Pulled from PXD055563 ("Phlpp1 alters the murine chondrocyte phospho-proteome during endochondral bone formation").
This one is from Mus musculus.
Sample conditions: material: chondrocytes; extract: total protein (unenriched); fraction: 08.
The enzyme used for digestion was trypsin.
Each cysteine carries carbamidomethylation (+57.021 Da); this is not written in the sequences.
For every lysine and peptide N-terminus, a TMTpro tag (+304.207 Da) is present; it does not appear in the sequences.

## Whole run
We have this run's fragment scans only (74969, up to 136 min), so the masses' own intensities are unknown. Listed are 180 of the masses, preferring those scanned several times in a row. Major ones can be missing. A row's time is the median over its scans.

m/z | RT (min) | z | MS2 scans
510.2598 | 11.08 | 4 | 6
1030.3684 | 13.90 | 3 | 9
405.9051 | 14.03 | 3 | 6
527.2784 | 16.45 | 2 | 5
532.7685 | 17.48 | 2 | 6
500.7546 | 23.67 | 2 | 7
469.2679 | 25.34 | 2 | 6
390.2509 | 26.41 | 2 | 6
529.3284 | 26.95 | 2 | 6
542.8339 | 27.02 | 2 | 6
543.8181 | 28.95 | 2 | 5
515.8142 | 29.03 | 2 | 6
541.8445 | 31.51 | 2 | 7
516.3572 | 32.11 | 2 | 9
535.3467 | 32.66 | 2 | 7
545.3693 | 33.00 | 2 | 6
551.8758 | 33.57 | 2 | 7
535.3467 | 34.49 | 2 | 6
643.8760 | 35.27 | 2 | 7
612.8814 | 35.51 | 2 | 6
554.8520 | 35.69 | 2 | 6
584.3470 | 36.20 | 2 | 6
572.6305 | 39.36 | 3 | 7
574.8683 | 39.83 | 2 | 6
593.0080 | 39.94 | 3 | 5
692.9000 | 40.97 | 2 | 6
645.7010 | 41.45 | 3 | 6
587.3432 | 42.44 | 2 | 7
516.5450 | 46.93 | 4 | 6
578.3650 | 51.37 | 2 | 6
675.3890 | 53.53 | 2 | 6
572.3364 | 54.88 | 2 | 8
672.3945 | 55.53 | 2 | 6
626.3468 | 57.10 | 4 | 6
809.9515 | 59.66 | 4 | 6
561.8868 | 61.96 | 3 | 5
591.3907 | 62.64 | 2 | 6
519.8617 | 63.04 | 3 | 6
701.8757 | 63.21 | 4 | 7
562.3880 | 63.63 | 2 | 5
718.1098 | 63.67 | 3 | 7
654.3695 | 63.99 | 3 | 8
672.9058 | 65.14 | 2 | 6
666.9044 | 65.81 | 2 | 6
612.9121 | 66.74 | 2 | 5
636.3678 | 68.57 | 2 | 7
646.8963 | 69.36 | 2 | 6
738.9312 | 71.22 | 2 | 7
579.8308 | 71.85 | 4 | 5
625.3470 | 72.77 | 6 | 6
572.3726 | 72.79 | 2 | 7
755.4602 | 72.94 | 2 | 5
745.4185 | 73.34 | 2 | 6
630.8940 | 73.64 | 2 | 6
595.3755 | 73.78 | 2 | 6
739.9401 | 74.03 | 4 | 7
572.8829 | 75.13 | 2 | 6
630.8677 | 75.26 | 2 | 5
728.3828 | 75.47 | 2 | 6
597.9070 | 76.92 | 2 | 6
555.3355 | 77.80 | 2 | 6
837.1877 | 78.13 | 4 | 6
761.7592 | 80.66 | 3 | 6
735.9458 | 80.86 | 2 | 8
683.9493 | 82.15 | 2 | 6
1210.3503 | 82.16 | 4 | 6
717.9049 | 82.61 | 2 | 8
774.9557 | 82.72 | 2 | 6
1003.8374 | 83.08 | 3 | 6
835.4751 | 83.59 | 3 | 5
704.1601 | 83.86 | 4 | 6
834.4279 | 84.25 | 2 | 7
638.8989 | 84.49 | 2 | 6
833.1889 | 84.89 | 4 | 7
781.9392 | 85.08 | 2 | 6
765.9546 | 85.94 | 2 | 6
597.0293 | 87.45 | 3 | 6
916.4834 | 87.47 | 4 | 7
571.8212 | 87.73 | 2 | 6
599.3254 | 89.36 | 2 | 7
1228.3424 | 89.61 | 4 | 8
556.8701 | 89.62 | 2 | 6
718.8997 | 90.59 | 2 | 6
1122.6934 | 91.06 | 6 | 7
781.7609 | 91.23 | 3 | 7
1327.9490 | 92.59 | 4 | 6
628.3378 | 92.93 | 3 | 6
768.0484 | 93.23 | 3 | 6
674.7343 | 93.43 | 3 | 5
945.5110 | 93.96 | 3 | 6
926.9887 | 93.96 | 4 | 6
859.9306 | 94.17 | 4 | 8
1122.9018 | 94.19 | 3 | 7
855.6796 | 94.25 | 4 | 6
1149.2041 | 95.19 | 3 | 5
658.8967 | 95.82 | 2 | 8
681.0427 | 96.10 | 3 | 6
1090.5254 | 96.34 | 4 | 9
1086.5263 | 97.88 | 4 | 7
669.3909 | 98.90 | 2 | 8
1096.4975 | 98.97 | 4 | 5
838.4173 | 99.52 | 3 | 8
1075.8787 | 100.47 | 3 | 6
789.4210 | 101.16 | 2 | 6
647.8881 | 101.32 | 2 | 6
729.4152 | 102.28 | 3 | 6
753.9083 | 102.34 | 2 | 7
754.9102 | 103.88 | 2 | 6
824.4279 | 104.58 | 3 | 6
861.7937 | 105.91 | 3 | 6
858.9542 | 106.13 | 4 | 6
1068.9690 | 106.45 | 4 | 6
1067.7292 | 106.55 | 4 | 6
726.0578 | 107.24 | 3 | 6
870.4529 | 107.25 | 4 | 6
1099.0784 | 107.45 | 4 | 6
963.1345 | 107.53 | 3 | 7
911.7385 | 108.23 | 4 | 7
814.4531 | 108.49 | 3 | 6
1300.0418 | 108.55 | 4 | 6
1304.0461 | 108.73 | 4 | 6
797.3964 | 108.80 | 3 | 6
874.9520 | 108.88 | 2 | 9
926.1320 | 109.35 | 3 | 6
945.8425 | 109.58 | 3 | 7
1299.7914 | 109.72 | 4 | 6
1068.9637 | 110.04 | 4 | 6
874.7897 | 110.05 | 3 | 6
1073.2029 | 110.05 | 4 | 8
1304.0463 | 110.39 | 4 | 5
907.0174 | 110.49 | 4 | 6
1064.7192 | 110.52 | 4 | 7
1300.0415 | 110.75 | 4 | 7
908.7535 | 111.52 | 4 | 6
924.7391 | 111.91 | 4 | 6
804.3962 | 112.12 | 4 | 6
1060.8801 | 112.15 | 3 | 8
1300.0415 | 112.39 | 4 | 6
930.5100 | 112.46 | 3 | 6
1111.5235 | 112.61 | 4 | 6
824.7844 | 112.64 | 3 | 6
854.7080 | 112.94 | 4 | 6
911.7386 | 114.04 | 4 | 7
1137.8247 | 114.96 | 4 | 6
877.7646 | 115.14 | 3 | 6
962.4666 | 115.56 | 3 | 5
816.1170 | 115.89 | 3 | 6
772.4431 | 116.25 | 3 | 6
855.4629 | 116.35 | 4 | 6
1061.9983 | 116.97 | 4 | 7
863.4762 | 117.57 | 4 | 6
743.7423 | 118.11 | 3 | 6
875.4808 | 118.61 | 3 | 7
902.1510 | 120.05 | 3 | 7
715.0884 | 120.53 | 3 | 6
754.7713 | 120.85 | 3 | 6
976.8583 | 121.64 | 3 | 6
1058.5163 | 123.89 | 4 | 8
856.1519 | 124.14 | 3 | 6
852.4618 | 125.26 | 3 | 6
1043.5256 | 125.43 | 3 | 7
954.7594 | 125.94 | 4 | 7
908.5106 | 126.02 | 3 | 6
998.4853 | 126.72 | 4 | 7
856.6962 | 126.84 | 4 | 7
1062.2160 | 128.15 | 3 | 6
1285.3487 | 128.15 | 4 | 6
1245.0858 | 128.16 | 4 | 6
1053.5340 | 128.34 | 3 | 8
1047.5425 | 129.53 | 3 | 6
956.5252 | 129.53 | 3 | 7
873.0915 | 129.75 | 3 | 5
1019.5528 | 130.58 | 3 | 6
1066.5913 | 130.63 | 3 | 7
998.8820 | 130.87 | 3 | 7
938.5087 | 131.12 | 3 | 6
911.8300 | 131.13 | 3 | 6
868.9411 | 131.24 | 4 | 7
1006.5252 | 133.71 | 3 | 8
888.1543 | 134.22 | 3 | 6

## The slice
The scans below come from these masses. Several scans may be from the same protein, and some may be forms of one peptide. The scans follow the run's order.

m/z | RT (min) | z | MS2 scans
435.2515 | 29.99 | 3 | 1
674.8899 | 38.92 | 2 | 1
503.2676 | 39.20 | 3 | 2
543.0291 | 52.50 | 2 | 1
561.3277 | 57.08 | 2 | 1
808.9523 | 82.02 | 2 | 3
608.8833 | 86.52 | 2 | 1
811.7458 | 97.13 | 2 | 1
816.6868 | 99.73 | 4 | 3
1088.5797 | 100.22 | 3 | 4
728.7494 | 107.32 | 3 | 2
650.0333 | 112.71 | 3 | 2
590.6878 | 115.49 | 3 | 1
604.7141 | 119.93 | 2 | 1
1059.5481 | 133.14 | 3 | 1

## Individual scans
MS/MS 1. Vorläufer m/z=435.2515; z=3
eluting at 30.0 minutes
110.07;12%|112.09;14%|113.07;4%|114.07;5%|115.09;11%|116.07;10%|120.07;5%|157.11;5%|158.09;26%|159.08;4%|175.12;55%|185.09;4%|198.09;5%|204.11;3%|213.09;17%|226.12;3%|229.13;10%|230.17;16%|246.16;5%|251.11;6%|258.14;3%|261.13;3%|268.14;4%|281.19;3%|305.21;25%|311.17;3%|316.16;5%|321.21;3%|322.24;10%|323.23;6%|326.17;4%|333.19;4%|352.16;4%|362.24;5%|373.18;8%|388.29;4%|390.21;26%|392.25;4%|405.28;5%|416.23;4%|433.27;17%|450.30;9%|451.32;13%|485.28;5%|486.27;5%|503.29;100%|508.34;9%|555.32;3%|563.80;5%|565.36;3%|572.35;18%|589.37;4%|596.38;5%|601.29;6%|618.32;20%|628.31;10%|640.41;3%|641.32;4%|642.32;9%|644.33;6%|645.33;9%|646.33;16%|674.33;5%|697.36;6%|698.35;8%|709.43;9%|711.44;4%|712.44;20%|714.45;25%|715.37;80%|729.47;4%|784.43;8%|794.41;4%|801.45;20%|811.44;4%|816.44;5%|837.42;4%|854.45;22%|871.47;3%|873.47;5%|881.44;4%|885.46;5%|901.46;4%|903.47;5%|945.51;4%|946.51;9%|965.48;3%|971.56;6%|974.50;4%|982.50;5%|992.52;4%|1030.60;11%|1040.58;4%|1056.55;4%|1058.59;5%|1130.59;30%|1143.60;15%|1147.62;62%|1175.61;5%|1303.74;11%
Fragment assignments: R-NH3 immonium at 112.09; y1-H2O at 157.11; y1-NH3 at 158.09; internal SA at 159.08; y1 at 175.12; internal PD-CO at 185.09; internal PD at 213.09; y2-NH3 at 229.13; y2 at 246.16; internal LGS at 258.14; intact tag at 305.21; y3-NH3 at 316.16; internal PDL at 326.17; y3 at 333.19; y4-NH3 at 373.18; y4 at 390.21; a1 at 405.28; b1 at 433.27; y5-H2O at 485.28; y5-NH3 at 486.27; y5 at 503.29; b2-NH3 at 572.35; b2 at 589.37; y6-NH3 at 601.29; y6 at 618.32; y7-H2O at 697.36; y7-NH3 at 698.35; y7 at 715.37; b4-NH3 at 784.43; b4 at 801.45; y8-NH3 at 854.45; y8 at 871.47; b6 at 971.56; a7 at 1030.60; b7-H2O at 1040.58; b7 at 1058.59; prec at 1303.74
Sequence: QRPDLGSAR - very strong, 99%
Protein: DNA replication licensing factor MCM4 (Mcm4, P49717)

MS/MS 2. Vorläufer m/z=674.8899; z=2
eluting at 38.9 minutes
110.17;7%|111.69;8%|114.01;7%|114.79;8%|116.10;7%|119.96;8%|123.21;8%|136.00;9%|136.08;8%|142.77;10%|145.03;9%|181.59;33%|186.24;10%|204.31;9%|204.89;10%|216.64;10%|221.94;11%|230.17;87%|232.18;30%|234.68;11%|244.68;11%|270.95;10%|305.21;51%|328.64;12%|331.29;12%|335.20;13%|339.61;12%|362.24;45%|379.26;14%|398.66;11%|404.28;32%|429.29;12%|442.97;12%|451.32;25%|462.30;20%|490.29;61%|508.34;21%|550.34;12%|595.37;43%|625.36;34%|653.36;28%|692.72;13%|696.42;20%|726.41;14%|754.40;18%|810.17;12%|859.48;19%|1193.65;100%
Fragment assignments: Y immonium at 136.08; intact tag at 305.21; b1 at 362.24; y1 at 451.32; a2 at 462.30; b2 at 490.29; y2 at 508.34; y3 at 595.37; a3 at 625.36; b3 at 653.36; y4 at 696.42; a4 at 726.41; b4 at 754.40; y5 at 859.48
Sequence: GQYTSGK - very strong, 99%
Protein: DNA replication licensing factor MCM4 (Mcm4, P49717)

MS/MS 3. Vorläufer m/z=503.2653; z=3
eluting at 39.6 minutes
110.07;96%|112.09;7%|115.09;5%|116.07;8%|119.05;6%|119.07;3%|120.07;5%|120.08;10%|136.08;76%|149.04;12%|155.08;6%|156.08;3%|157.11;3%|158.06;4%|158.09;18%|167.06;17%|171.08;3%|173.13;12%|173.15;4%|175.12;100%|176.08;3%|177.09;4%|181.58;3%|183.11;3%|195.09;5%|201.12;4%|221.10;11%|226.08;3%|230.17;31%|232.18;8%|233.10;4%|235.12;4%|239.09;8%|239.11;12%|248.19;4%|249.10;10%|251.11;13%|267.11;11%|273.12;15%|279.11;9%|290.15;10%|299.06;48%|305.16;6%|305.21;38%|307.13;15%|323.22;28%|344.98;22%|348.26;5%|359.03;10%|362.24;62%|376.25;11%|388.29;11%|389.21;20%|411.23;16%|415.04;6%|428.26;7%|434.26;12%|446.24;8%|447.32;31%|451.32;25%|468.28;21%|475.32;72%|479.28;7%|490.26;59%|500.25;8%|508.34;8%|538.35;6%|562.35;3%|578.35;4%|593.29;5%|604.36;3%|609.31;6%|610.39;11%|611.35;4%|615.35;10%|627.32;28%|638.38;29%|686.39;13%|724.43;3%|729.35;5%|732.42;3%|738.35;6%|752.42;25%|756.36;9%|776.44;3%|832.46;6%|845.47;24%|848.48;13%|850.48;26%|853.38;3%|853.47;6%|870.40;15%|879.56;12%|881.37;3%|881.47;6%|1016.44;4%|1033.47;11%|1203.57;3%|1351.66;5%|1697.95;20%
Fragment assignments: H immonium at 110.07; R-NH3 immonium at 112.09; Y immonium at 136.08; y1-H2O at 157.11; y1-NH3 at 158.09; internal TV-CO at 173.13; y1 at 175.12; internal TV-H2O at 183.11; internal TV at 201.12; internal HT-H2O at 221.10; internal HT at 239.11; internal EH-H2O at 249.10; internal EH at 267.11; y2-NH3 at 273.12; y2 at 290.15; y5-H2O²⁺ at 305.16; intact tag at 305.21; b1 at 362.24; y3 at 389.21; a2 at 447.32; b2 at 475.32; y4 at 490.26; y5-H2O at 609.31; a3 at 610.39; y5 at 627.32; b3 at 638.38; a4 at 724.43; y6-H2O at 738.35; b4 at 752.42; y6 at 756.36; y7-NH3 at 853.38; a5 at 853.47; y7 at 870.40; b5 at 881.47; y8-NH3 at 1016.44; y8 at 1033.47
Sequence: GLYNEHTVDR - very strong, 99%
Protein: RNA demethylase ALKBH5 (Alkbh5, Q3TSG4)

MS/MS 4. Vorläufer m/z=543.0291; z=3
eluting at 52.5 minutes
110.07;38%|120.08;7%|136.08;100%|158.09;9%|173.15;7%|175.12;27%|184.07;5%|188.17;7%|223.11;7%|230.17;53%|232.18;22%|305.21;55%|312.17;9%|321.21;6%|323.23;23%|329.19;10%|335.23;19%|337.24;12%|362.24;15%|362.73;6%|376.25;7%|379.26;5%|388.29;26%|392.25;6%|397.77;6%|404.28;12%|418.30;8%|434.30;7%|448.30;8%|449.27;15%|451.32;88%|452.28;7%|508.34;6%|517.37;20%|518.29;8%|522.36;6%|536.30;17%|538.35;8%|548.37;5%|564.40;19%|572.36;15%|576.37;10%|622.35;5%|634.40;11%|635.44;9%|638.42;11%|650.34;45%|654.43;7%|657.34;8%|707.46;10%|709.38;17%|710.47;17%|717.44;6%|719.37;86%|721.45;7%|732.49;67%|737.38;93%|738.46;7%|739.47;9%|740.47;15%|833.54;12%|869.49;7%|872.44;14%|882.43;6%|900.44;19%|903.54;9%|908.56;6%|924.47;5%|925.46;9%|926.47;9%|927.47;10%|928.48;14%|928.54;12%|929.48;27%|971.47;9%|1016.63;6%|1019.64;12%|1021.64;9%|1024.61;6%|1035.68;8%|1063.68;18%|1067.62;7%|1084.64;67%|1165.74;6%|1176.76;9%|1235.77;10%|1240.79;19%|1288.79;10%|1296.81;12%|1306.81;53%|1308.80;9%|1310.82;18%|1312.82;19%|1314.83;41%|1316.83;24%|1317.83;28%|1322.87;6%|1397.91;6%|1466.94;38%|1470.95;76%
Fragment assignments: intact tag at 305.21; b1 at 362.24; b2²⁺ at 397.77; y1-NH3 at 434.30; b3²⁺ at 448.30; y1 at 451.32; y2 at 564.40; y3 at 635.44; y4 at 732.49; y5 at 833.54; a5 at 1035.68; b5 at 1063.68; b6 at 1176.76
Sequence: GKTPALK - strong, 90%
Protein: DNA replication licensing factor MCM4 (Mcm4, P49717)

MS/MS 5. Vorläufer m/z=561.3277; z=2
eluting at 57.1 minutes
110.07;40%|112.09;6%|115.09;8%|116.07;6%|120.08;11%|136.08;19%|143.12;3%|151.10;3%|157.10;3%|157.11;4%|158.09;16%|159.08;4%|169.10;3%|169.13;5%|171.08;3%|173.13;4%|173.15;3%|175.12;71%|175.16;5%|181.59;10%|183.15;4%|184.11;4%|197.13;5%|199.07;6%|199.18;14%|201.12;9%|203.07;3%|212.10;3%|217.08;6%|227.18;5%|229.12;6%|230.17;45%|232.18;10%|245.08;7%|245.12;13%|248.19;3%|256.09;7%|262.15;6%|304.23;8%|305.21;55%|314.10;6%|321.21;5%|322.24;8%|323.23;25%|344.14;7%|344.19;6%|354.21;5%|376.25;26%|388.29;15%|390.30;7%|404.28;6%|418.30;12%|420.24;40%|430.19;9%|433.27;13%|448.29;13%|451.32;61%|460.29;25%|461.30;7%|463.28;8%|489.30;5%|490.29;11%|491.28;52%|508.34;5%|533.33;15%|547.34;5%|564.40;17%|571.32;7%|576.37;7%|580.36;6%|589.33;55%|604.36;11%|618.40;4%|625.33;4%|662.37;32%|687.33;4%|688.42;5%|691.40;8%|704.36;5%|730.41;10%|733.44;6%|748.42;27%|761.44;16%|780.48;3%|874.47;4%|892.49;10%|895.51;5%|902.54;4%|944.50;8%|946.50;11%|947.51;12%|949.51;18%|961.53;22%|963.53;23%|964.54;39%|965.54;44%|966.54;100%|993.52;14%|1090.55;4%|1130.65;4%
Fragment assignments: R-NH3 immonium at 112.09; y1-H2O at 157.11; y1-NH3 at 158.09; y1 at 175.12; y2-NH3 at 245.12; y2 at 262.15; intact tag at 305.21; internal DEV at 344.14; y3-NH3 at 344.19; a1 at 390.30; b1 at 418.30; y4 at 460.29; b2 at 533.33; y5-H2O at 571.32; y5 at 589.33; b3 at 662.37; y6-NH3 at 687.33; y6 at 704.36; a4 at 733.44; b4 at 761.44
Sequence: IDEVVSR - strong, 85%
Protein: RNA demethylase ALKBH5 (Alkbh5, Q3TSG4)

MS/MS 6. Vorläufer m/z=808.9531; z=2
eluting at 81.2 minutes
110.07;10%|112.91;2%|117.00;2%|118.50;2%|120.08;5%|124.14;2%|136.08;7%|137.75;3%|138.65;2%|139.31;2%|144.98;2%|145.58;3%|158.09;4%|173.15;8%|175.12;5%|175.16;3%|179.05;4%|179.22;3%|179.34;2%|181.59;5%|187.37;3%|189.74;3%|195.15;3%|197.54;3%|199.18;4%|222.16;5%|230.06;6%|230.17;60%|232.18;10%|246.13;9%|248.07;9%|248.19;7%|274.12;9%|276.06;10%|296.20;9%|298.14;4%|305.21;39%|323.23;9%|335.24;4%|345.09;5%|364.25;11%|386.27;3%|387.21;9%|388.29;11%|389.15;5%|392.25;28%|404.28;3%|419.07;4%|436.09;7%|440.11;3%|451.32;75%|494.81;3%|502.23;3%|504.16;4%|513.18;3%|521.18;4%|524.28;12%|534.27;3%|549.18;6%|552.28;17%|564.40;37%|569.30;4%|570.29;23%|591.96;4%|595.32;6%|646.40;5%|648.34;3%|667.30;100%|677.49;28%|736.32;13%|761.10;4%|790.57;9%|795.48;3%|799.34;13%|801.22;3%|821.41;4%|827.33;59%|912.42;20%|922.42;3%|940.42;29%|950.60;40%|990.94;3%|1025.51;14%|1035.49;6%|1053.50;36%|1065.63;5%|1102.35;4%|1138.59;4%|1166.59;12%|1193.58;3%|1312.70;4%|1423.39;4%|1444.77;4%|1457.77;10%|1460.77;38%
Fragment assignments: intact tag at 305.21; internal SWL at 387.21; a1 at 392.25; y1 at 451.32; internal SCSW at 521.18; y2 at 564.40; b3 at 667.30; y3 at 677.49; b4-H2O at 736.32; a5 at 912.42; b5 at 940.42; y5 at 950.60; a6 at 1025.51; b6-H2O at 1035.49; b6 at 1053.50; a7 at 1138.59; b7 at 1166.59
Sequence: DSCSWLLK - moderate, 75%
Protein: Interferon-induced GTP-binding protein Mx2 (Mx2, Q9WVP9), if the peptide is right

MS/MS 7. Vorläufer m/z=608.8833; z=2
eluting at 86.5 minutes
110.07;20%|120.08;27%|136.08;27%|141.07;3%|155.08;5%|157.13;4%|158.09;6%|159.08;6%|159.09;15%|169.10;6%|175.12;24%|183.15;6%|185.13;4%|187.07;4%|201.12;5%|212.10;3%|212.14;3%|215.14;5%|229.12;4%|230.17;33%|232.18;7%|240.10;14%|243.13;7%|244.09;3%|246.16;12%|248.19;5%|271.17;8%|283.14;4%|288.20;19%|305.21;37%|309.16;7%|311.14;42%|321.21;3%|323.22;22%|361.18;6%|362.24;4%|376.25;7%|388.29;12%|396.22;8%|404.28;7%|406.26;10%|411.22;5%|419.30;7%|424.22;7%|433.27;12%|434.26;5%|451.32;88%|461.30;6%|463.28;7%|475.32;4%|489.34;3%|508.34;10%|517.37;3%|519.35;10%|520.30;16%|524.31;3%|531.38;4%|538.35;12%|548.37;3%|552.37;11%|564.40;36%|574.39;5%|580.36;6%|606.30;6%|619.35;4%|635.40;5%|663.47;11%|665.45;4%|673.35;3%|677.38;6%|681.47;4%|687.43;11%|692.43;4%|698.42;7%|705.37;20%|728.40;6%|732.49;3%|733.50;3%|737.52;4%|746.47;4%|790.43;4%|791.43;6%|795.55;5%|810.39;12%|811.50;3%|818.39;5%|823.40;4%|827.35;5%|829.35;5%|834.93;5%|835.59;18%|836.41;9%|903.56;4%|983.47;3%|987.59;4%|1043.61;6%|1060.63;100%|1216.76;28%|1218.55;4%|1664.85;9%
Fragment assignments: y1-NH3 at 158.09; y1 at 175.12; y2-NH3 at 271.17; y2 at 288.20; intact tag at 305.21; b1 at 406.26; b2 at 519.35; b4 at 687.43; y6 at 698.42; y7 at 811.50; prec at 1216.76
Sequence: TLPAIELR - strong, 90%
Protein: Transcription factor RelB (Relb, Q04863)

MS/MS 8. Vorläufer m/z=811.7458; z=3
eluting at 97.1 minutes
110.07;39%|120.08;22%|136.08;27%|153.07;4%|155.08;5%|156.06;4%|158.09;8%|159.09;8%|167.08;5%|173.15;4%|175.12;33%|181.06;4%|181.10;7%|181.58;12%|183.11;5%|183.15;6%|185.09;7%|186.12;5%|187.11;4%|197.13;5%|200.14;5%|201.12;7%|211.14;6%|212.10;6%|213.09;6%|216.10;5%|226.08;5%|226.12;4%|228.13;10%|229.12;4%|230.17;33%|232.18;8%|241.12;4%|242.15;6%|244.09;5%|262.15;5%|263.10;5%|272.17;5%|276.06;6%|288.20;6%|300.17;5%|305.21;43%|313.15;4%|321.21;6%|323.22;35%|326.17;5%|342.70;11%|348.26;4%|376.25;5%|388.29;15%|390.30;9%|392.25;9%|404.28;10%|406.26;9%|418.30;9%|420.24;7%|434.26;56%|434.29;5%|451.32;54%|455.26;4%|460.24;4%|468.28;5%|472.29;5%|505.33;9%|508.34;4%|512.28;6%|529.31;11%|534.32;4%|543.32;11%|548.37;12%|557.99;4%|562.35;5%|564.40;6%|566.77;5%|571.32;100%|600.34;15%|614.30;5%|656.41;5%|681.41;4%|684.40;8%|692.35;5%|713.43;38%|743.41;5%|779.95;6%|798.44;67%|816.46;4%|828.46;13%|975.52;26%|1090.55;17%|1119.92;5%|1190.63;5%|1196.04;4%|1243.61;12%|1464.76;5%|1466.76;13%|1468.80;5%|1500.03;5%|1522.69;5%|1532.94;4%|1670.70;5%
Fragment assignments: -
Sequence: none found

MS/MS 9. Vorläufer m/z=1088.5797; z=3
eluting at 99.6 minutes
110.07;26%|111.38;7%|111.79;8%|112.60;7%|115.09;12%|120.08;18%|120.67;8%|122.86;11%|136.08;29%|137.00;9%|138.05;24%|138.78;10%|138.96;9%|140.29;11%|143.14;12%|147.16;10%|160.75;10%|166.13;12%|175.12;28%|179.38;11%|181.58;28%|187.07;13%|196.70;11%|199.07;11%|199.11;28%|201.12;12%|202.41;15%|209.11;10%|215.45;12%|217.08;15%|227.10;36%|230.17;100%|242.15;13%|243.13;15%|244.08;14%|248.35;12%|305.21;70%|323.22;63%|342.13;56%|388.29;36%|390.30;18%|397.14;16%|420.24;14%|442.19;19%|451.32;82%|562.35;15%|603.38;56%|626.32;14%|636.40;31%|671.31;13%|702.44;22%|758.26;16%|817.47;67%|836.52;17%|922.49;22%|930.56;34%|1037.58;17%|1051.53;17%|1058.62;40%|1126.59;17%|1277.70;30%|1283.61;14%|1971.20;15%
Fragment assignments: intact tag at 305.21; internal PSEQ at 442.19; y1 at 451.32; y2-NH3 at 562.35; b3 at 603.38; y3 at 636.40; b4 at 702.44; b5 at 817.47; y5 at 836.52; b6 at 930.56; y18-NH3²⁺ at 1051.53; b7 at 1058.62; y9 at 1277.70
Sequence: GLQVDLQSDGAAAEDIVPSEQSLGQK - strong, 90%
Protein: DNA replication licensing factor MCM4 (Mcm4, P49717)

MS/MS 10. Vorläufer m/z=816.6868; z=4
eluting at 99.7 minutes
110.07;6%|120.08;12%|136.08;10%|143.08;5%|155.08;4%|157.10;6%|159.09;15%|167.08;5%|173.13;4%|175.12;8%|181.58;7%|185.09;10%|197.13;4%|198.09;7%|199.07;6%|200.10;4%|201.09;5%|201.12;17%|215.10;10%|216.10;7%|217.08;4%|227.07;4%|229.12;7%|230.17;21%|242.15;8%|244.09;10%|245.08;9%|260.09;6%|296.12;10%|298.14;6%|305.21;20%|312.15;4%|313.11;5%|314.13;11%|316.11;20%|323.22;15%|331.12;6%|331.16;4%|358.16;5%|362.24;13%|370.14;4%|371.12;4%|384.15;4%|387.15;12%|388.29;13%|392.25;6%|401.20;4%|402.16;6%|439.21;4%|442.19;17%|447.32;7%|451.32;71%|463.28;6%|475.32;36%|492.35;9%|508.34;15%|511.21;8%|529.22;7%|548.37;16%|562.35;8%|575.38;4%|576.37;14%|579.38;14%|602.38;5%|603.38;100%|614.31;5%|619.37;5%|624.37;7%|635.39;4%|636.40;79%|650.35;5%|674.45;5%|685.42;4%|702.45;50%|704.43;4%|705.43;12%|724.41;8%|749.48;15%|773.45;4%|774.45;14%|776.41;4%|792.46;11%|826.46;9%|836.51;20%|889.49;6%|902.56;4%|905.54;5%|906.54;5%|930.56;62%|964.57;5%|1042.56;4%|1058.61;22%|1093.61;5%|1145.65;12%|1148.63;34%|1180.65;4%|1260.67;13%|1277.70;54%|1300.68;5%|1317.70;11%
Same neutral mass as scan 9, in a different charge state and at about the same time. Shared peaks include that scan's b3, b4, b6, b7, y1, y3, y5 and y9.
Fragment assignments: internal AA at 143.08; internal PS-CO at 157.10; internal PS-H2O at 167.08; internal SL-CO at 173.13; internal PS at 185.09; internal VP at 197.13; internal QS-H2O at 198.09; internal SE-H2O at 199.07; internal GAA at 200.10; internal AE at 201.09; internal SL at 201.12; internal VD at 215.10; internal QS at 216.10; internal SE at 217.08; internal ED-H2O at 227.07; internal DL at 229.12; internal LQ at 242.15; internal DGA at 244.09; internal ED at 245.08; internal SDG at 260.09; internal PSE-H2O at 296.12; intact tag at 305.21; internal QSD-H2O at 313.11; internal PSE at 314.13; internal AED at 316.11; internal QSD at 331.12; internal EDI at 358.16; b1 at 362.24; internal AAED at 387.15; internal PSEQ at 442.19; a2 at 447.32; y1 at 451.32; b2 at 475.32; internal PSEQS at 529.22; y2-NH3 at 562.35; a3 at 575.38; y2 at 579.38; b3 at 603.38; y3-NH3 at 619.37; y3 at 636.40; a4 at 674.45; b4-NH3 at 685.42; b4 at 702.45; y4 at 749.48; y5 at 836.51; a6 at 902.56; b6 at 930.56; y6 at 964.57; b7 at 1058.61; y7 at 1093.61; b8 at 1145.65; y8 at 1180.65; b9 at 1260.67; y9 at 1277.70; b10-NH3 at 1300.68; b10 at 1317.70
Sequence: GLQVDLQSDGAAAEDIVPSEQSLGQK - very strong, 99%
Protein: DNA replication licensing factor MCM4 (Mcm4, P49717)

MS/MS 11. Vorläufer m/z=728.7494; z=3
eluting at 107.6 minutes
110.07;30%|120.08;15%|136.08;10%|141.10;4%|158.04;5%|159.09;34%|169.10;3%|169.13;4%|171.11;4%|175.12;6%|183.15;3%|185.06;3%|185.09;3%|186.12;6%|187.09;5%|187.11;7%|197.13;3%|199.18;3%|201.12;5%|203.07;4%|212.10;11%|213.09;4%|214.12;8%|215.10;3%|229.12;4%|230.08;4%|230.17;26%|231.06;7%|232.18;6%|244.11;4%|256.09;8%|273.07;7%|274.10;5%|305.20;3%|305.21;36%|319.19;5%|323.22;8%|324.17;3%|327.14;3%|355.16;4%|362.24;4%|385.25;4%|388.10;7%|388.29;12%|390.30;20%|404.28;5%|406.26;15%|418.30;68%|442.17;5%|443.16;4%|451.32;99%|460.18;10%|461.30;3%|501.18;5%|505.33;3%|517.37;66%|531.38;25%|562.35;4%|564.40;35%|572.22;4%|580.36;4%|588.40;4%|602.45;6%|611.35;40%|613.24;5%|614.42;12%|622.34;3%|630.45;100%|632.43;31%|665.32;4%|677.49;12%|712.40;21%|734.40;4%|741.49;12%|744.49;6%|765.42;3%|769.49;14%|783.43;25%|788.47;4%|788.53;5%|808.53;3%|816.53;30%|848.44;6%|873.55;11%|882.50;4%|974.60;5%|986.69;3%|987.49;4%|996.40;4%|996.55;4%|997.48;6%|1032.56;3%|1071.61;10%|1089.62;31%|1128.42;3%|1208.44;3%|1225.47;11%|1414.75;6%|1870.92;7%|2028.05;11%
Fragment assignments: W immonium at 159.09; internal VA at 171.11; internal VN-CO at 186.12; internal DV-CO at 187.11; internal VN at 214.12; internal DV at 215.10; internal WG at 244.11; internal GTD-H2O at 256.09; internal GTD at 274.10; intact tag at 305.21; a1 at 390.30; b1 at 418.30; y1 at 451.32; internal WGTD at 460.18; b2 at 517.37; a3 at 602.45; y2 at 611.35; b3 at 630.45; y3 at 712.40; y4-H2O at 765.42; y4 at 783.43; a4 at 788.53; b4 at 816.53; b5 at 873.55; y5 at 882.50; b6 at 974.60; y6 at 996.55; b7-H2O at 1071.61; b7 at 1089.62
Sequence: LVIWGTDVNVATCK - very strong, 99%
Protein: DNA replication licensing factor MCM4 (Mcm4, P49717)

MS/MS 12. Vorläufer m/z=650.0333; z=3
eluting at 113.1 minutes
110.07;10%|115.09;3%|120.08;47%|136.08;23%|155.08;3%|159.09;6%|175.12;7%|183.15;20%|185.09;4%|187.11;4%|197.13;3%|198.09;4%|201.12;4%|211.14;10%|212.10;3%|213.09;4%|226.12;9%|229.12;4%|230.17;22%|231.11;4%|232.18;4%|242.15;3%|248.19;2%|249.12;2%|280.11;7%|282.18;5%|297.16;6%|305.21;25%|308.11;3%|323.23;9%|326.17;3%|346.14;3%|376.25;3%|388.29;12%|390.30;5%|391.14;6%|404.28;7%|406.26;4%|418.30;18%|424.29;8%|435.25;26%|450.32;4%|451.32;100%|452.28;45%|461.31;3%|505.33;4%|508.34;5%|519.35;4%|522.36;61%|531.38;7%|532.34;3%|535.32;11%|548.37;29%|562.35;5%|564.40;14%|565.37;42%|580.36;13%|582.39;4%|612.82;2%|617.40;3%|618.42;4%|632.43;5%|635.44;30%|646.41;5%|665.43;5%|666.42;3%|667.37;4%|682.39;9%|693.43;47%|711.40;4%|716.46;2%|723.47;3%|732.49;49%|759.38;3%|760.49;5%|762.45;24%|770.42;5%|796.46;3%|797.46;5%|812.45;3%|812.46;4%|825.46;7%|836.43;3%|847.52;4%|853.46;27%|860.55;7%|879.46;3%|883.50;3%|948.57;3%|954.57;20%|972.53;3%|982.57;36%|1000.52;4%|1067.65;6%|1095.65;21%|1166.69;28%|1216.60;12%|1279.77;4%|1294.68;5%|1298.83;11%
Fragment assignments: F immonium at 120.08; internal PL-CO at 183.15; internal DP-CO at 185.09; internal PL at 211.14; internal DP at 213.09; internal FT-H2O at 231.11; internal LQ at 242.15; internal FT at 249.12; internal CF-CO at 280.11; internal PLA at 282.18; intact tag at 305.21; internal CF at 308.11; internal DPL at 326.17; a1 at 424.29; y1 at 451.32; b1 at 452.28; y2-NH3 at 505.33; y2 at 522.36; b2 at 565.37; y3-NH3 at 618.42; y3 at 635.44; a3 at 665.43; b3 at 693.43; y4 at 732.49; a4 at 825.46; b4-NH3 at 836.43; y5 at 847.52; b4 at 853.46; y6 at 948.57; a5 at 972.53; b5 at 1000.52; b7 at 1216.60
Sequence: FLQCFTDPLAK - very strong, 99%
Protein: DNA replication licensing factor MCM4 (Mcm4, P49717)

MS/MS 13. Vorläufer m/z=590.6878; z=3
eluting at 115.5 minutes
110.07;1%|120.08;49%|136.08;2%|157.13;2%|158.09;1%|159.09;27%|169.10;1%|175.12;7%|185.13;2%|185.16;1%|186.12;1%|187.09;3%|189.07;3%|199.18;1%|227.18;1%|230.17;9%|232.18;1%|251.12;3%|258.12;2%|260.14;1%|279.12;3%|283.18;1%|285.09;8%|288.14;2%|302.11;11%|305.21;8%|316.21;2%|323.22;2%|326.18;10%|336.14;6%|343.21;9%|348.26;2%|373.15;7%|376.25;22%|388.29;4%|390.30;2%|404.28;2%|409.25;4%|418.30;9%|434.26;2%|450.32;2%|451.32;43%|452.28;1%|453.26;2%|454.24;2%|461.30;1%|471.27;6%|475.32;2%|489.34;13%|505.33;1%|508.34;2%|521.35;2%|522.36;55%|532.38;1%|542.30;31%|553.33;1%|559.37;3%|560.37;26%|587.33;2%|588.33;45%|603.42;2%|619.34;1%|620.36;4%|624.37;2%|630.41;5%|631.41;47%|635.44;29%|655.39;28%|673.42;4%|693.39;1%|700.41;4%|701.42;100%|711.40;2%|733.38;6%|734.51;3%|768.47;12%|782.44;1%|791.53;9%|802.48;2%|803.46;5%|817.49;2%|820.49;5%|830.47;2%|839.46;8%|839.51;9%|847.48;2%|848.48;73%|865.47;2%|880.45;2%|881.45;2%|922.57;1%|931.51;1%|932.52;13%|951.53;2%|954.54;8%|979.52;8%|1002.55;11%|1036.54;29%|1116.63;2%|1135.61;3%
Fragment assignments: F immonium at 120.08; internal LA-CO at 157.13; internal LA at 185.13; internal MG at 189.07; internal FM-CO at 251.12; internal FM at 279.12; internal MGV at 288.14; intact tag at 305.21; internal FMG at 336.14; a1 at 348.26; b1 at 376.25; y1 at 451.32; y2-NH3 at 505.33; y2 at 522.36; b3 at 588.33; y3 at 635.44; a4 at 673.42; b4 at 701.42; y4 at 734.51; y5 at 791.53; a5 at 820.49; b5-H2O at 830.47; b5 at 848.48; y6 at 922.57; a6 at 951.53; b6 at 979.52; b7 at 1036.54; b8 at 1135.61
Sequence: APDIFMGVLAK - very strong, 99%
Protein: Protein SAAL1 (Saal1, Q9D2C2)
Probably mixed in: LAAAWDALIAQPAR [z=3] - y1 at 175.12; y3 at 343.21; y4 at 471.27; b2 at 489.34; y5 at 542.30; b3 at 560.37; b4 at 631.41; y6 at 655.39; y7 at 768.47; b5 at 817.49; y8 at 839.51; b6 at 932.52; y9 at 954.54; b8 at 1116.63

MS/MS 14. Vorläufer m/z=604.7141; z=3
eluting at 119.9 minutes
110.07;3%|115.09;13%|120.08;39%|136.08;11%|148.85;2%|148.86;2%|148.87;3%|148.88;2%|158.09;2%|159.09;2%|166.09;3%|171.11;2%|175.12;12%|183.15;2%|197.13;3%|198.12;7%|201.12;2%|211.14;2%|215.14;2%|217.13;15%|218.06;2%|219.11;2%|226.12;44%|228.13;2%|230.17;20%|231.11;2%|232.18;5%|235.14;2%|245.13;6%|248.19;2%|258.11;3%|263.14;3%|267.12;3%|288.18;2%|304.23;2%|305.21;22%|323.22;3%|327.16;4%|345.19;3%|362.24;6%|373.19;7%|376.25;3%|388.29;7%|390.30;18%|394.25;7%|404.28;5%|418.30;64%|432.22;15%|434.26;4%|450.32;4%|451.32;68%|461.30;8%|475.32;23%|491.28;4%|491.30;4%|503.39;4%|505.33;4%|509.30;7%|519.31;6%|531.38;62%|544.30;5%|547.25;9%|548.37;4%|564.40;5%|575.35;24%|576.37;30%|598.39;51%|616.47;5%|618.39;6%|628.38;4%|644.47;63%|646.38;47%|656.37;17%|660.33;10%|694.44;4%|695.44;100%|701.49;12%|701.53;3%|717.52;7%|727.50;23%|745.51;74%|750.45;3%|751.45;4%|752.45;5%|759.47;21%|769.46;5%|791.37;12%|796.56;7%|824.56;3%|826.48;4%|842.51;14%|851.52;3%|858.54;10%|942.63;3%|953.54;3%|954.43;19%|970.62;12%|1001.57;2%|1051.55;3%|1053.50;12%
Fragment assignments: F immonium at 120.08; internal LT-H2O at 197.13; internal PQ-CO at 198.12; internal LT at 215.14; internal FP-CO at 217.13; internal PQ at 226.12; internal FP at 245.13; intact tag at 305.21; internal TPQ at 327.16; internal PQF at 373.19; a1 at 390.30; b1 at 418.30; y1 at 451.32; a2 at 503.39; b2 at 531.38; y2 at 598.39; a3 at 616.47; b3 at 644.47; y3 at 695.44; a4 at 717.52; b4-H2O at 727.50; b4 at 745.51; b5-H2O at 824.56; y4 at 842.51; a6 at 942.63; y5-NH3 at 953.54; b6 at 970.62
Sequence: LLLTPQFPFK - very strong, 99%
Protein: Origin recognition complex subunit 3 (Orc3, Q9JK30)
Probably mixed in: GVNAIVYMIDAADR [z=3] - y1 at 175.12; y4 at 432.22; b2 at 461.30; y5 at 547.25; b3 at 575.35; b4 at 646.38; y6 at 660.33; b5 at 759.47; y7 at 791.37; b6 at 858.54; y8 at 954.43; y9 at 1053.50

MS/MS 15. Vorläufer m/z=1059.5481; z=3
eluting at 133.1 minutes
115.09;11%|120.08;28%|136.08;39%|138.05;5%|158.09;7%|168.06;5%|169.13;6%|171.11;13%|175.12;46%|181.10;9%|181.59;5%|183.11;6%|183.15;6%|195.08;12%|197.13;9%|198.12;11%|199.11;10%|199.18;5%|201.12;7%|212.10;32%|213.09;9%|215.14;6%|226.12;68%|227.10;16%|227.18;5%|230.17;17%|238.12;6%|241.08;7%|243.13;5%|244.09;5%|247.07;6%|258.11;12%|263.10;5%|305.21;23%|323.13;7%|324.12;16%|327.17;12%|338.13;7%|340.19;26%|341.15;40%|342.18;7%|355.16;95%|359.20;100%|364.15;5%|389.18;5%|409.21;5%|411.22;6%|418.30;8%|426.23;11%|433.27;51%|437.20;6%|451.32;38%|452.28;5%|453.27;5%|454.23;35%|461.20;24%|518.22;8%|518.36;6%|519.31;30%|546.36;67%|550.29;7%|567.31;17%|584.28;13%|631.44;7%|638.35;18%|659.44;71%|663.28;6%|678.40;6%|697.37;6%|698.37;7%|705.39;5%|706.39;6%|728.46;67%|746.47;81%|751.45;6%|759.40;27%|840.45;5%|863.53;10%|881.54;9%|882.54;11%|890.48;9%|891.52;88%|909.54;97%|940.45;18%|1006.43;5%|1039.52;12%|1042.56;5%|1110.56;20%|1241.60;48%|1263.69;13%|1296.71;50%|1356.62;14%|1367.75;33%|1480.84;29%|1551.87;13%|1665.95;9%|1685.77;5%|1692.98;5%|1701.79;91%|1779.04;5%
Fragment assignments: F immonium at 120.08; Y immonium at 136.08; y1-NH3 at 158.09; internal AV at 171.11; y1 at 175.12; internal PT-H2O at 181.10; internal IS-H2O at 183.11; internal PQ-CO at 198.12; internal PT at 199.11; internal LI-CO at 199.18; internal IS at 201.12; internal EI-CO at 215.14; internal PQ at 226.12; internal LI at 227.18; internal EI at 243.13; internal NE at 244.09; internal DM at 247.07; internal QE at 258.11; internal FD at 263.10; intact tag at 305.21; internal PQE at 355.16; internal TFD at 364.15; internal YPQ at 389.18; b1 at 433.27; internal PQEV at 454.23; internal PTFD at 461.20; internal YPQE at 518.22; a2 at 518.36; b2 at 546.36; internal PQEVI at 567.31; y4 at 584.28; a3 at 631.44; b3 at 659.44; internal PTFDMA at 663.28; y5 at 697.37; b4-H2O at 728.46; b4 at 746.47; a5 at 881.54; b5-H2O at 891.52; b5 at 909.54; y7 at 940.45; y8 at 1039.52; y9 at 1110.56; y10 at 1241.60; b8 at 1263.69; y11 at 1356.62; y14 at 1701.79
Sequence: QLISYPQEVIPTFDMAVNEIFFDR - very strong, 99%
Protein: DNA replication licensing factor MCM4 (Mcm4, P49717)

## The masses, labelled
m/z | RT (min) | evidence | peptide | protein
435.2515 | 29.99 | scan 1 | QRPDLGSAR | Mcm4
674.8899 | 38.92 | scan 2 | GQYTSGK | Mcm4
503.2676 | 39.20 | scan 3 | GLYNEHTVDR | Alkbh5
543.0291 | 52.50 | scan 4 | GKTPALK | Mcm4
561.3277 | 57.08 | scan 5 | IDEVVSR | Alkbh5
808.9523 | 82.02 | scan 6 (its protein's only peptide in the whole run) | DSCSWLLK (uncertain) | Mx2, if the peptide is right (rests on one peptide)
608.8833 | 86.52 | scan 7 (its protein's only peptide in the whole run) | TLPAIELR | Relb (rests on one peptide)
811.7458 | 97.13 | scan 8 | unlabelled | -
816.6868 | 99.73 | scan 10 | GLQVDLQSDGAAAEDIVPSEQSLGQK | Mcm4
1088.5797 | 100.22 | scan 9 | GLQVDLQSDGAAAEDIVPSEQSLGQK | Mcm4
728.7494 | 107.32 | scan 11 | LVIWGTDVNVATCK | Mcm4
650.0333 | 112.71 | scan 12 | FLQCFTDPLAK | Mcm4
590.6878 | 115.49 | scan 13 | APDIFMGVLAK | Saal1
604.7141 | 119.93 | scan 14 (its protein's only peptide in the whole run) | LLLTPQFPFK | Orc3 (rests on one peptide)
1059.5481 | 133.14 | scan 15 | QLISYPQEVIPTFDMAVNEIFFDR | Mcm4

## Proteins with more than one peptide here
- Scans 1, 2, 4, 9, 10, 11, 12 and 15: 7 peptides of DNA replication licensing factor MCM4 (Mcm4, P49717). These scans cover residues 113-121, 123-162, 168-178, 224-247, 529-535 and 812-818 of its 862 residues.
- Scans 3 and 5: 2 peptides of RNA demethylase ALKBH5 (Alkbh5, Q3TSG4). These scans cover residues 108-114 and 118-127 of its 395 residues.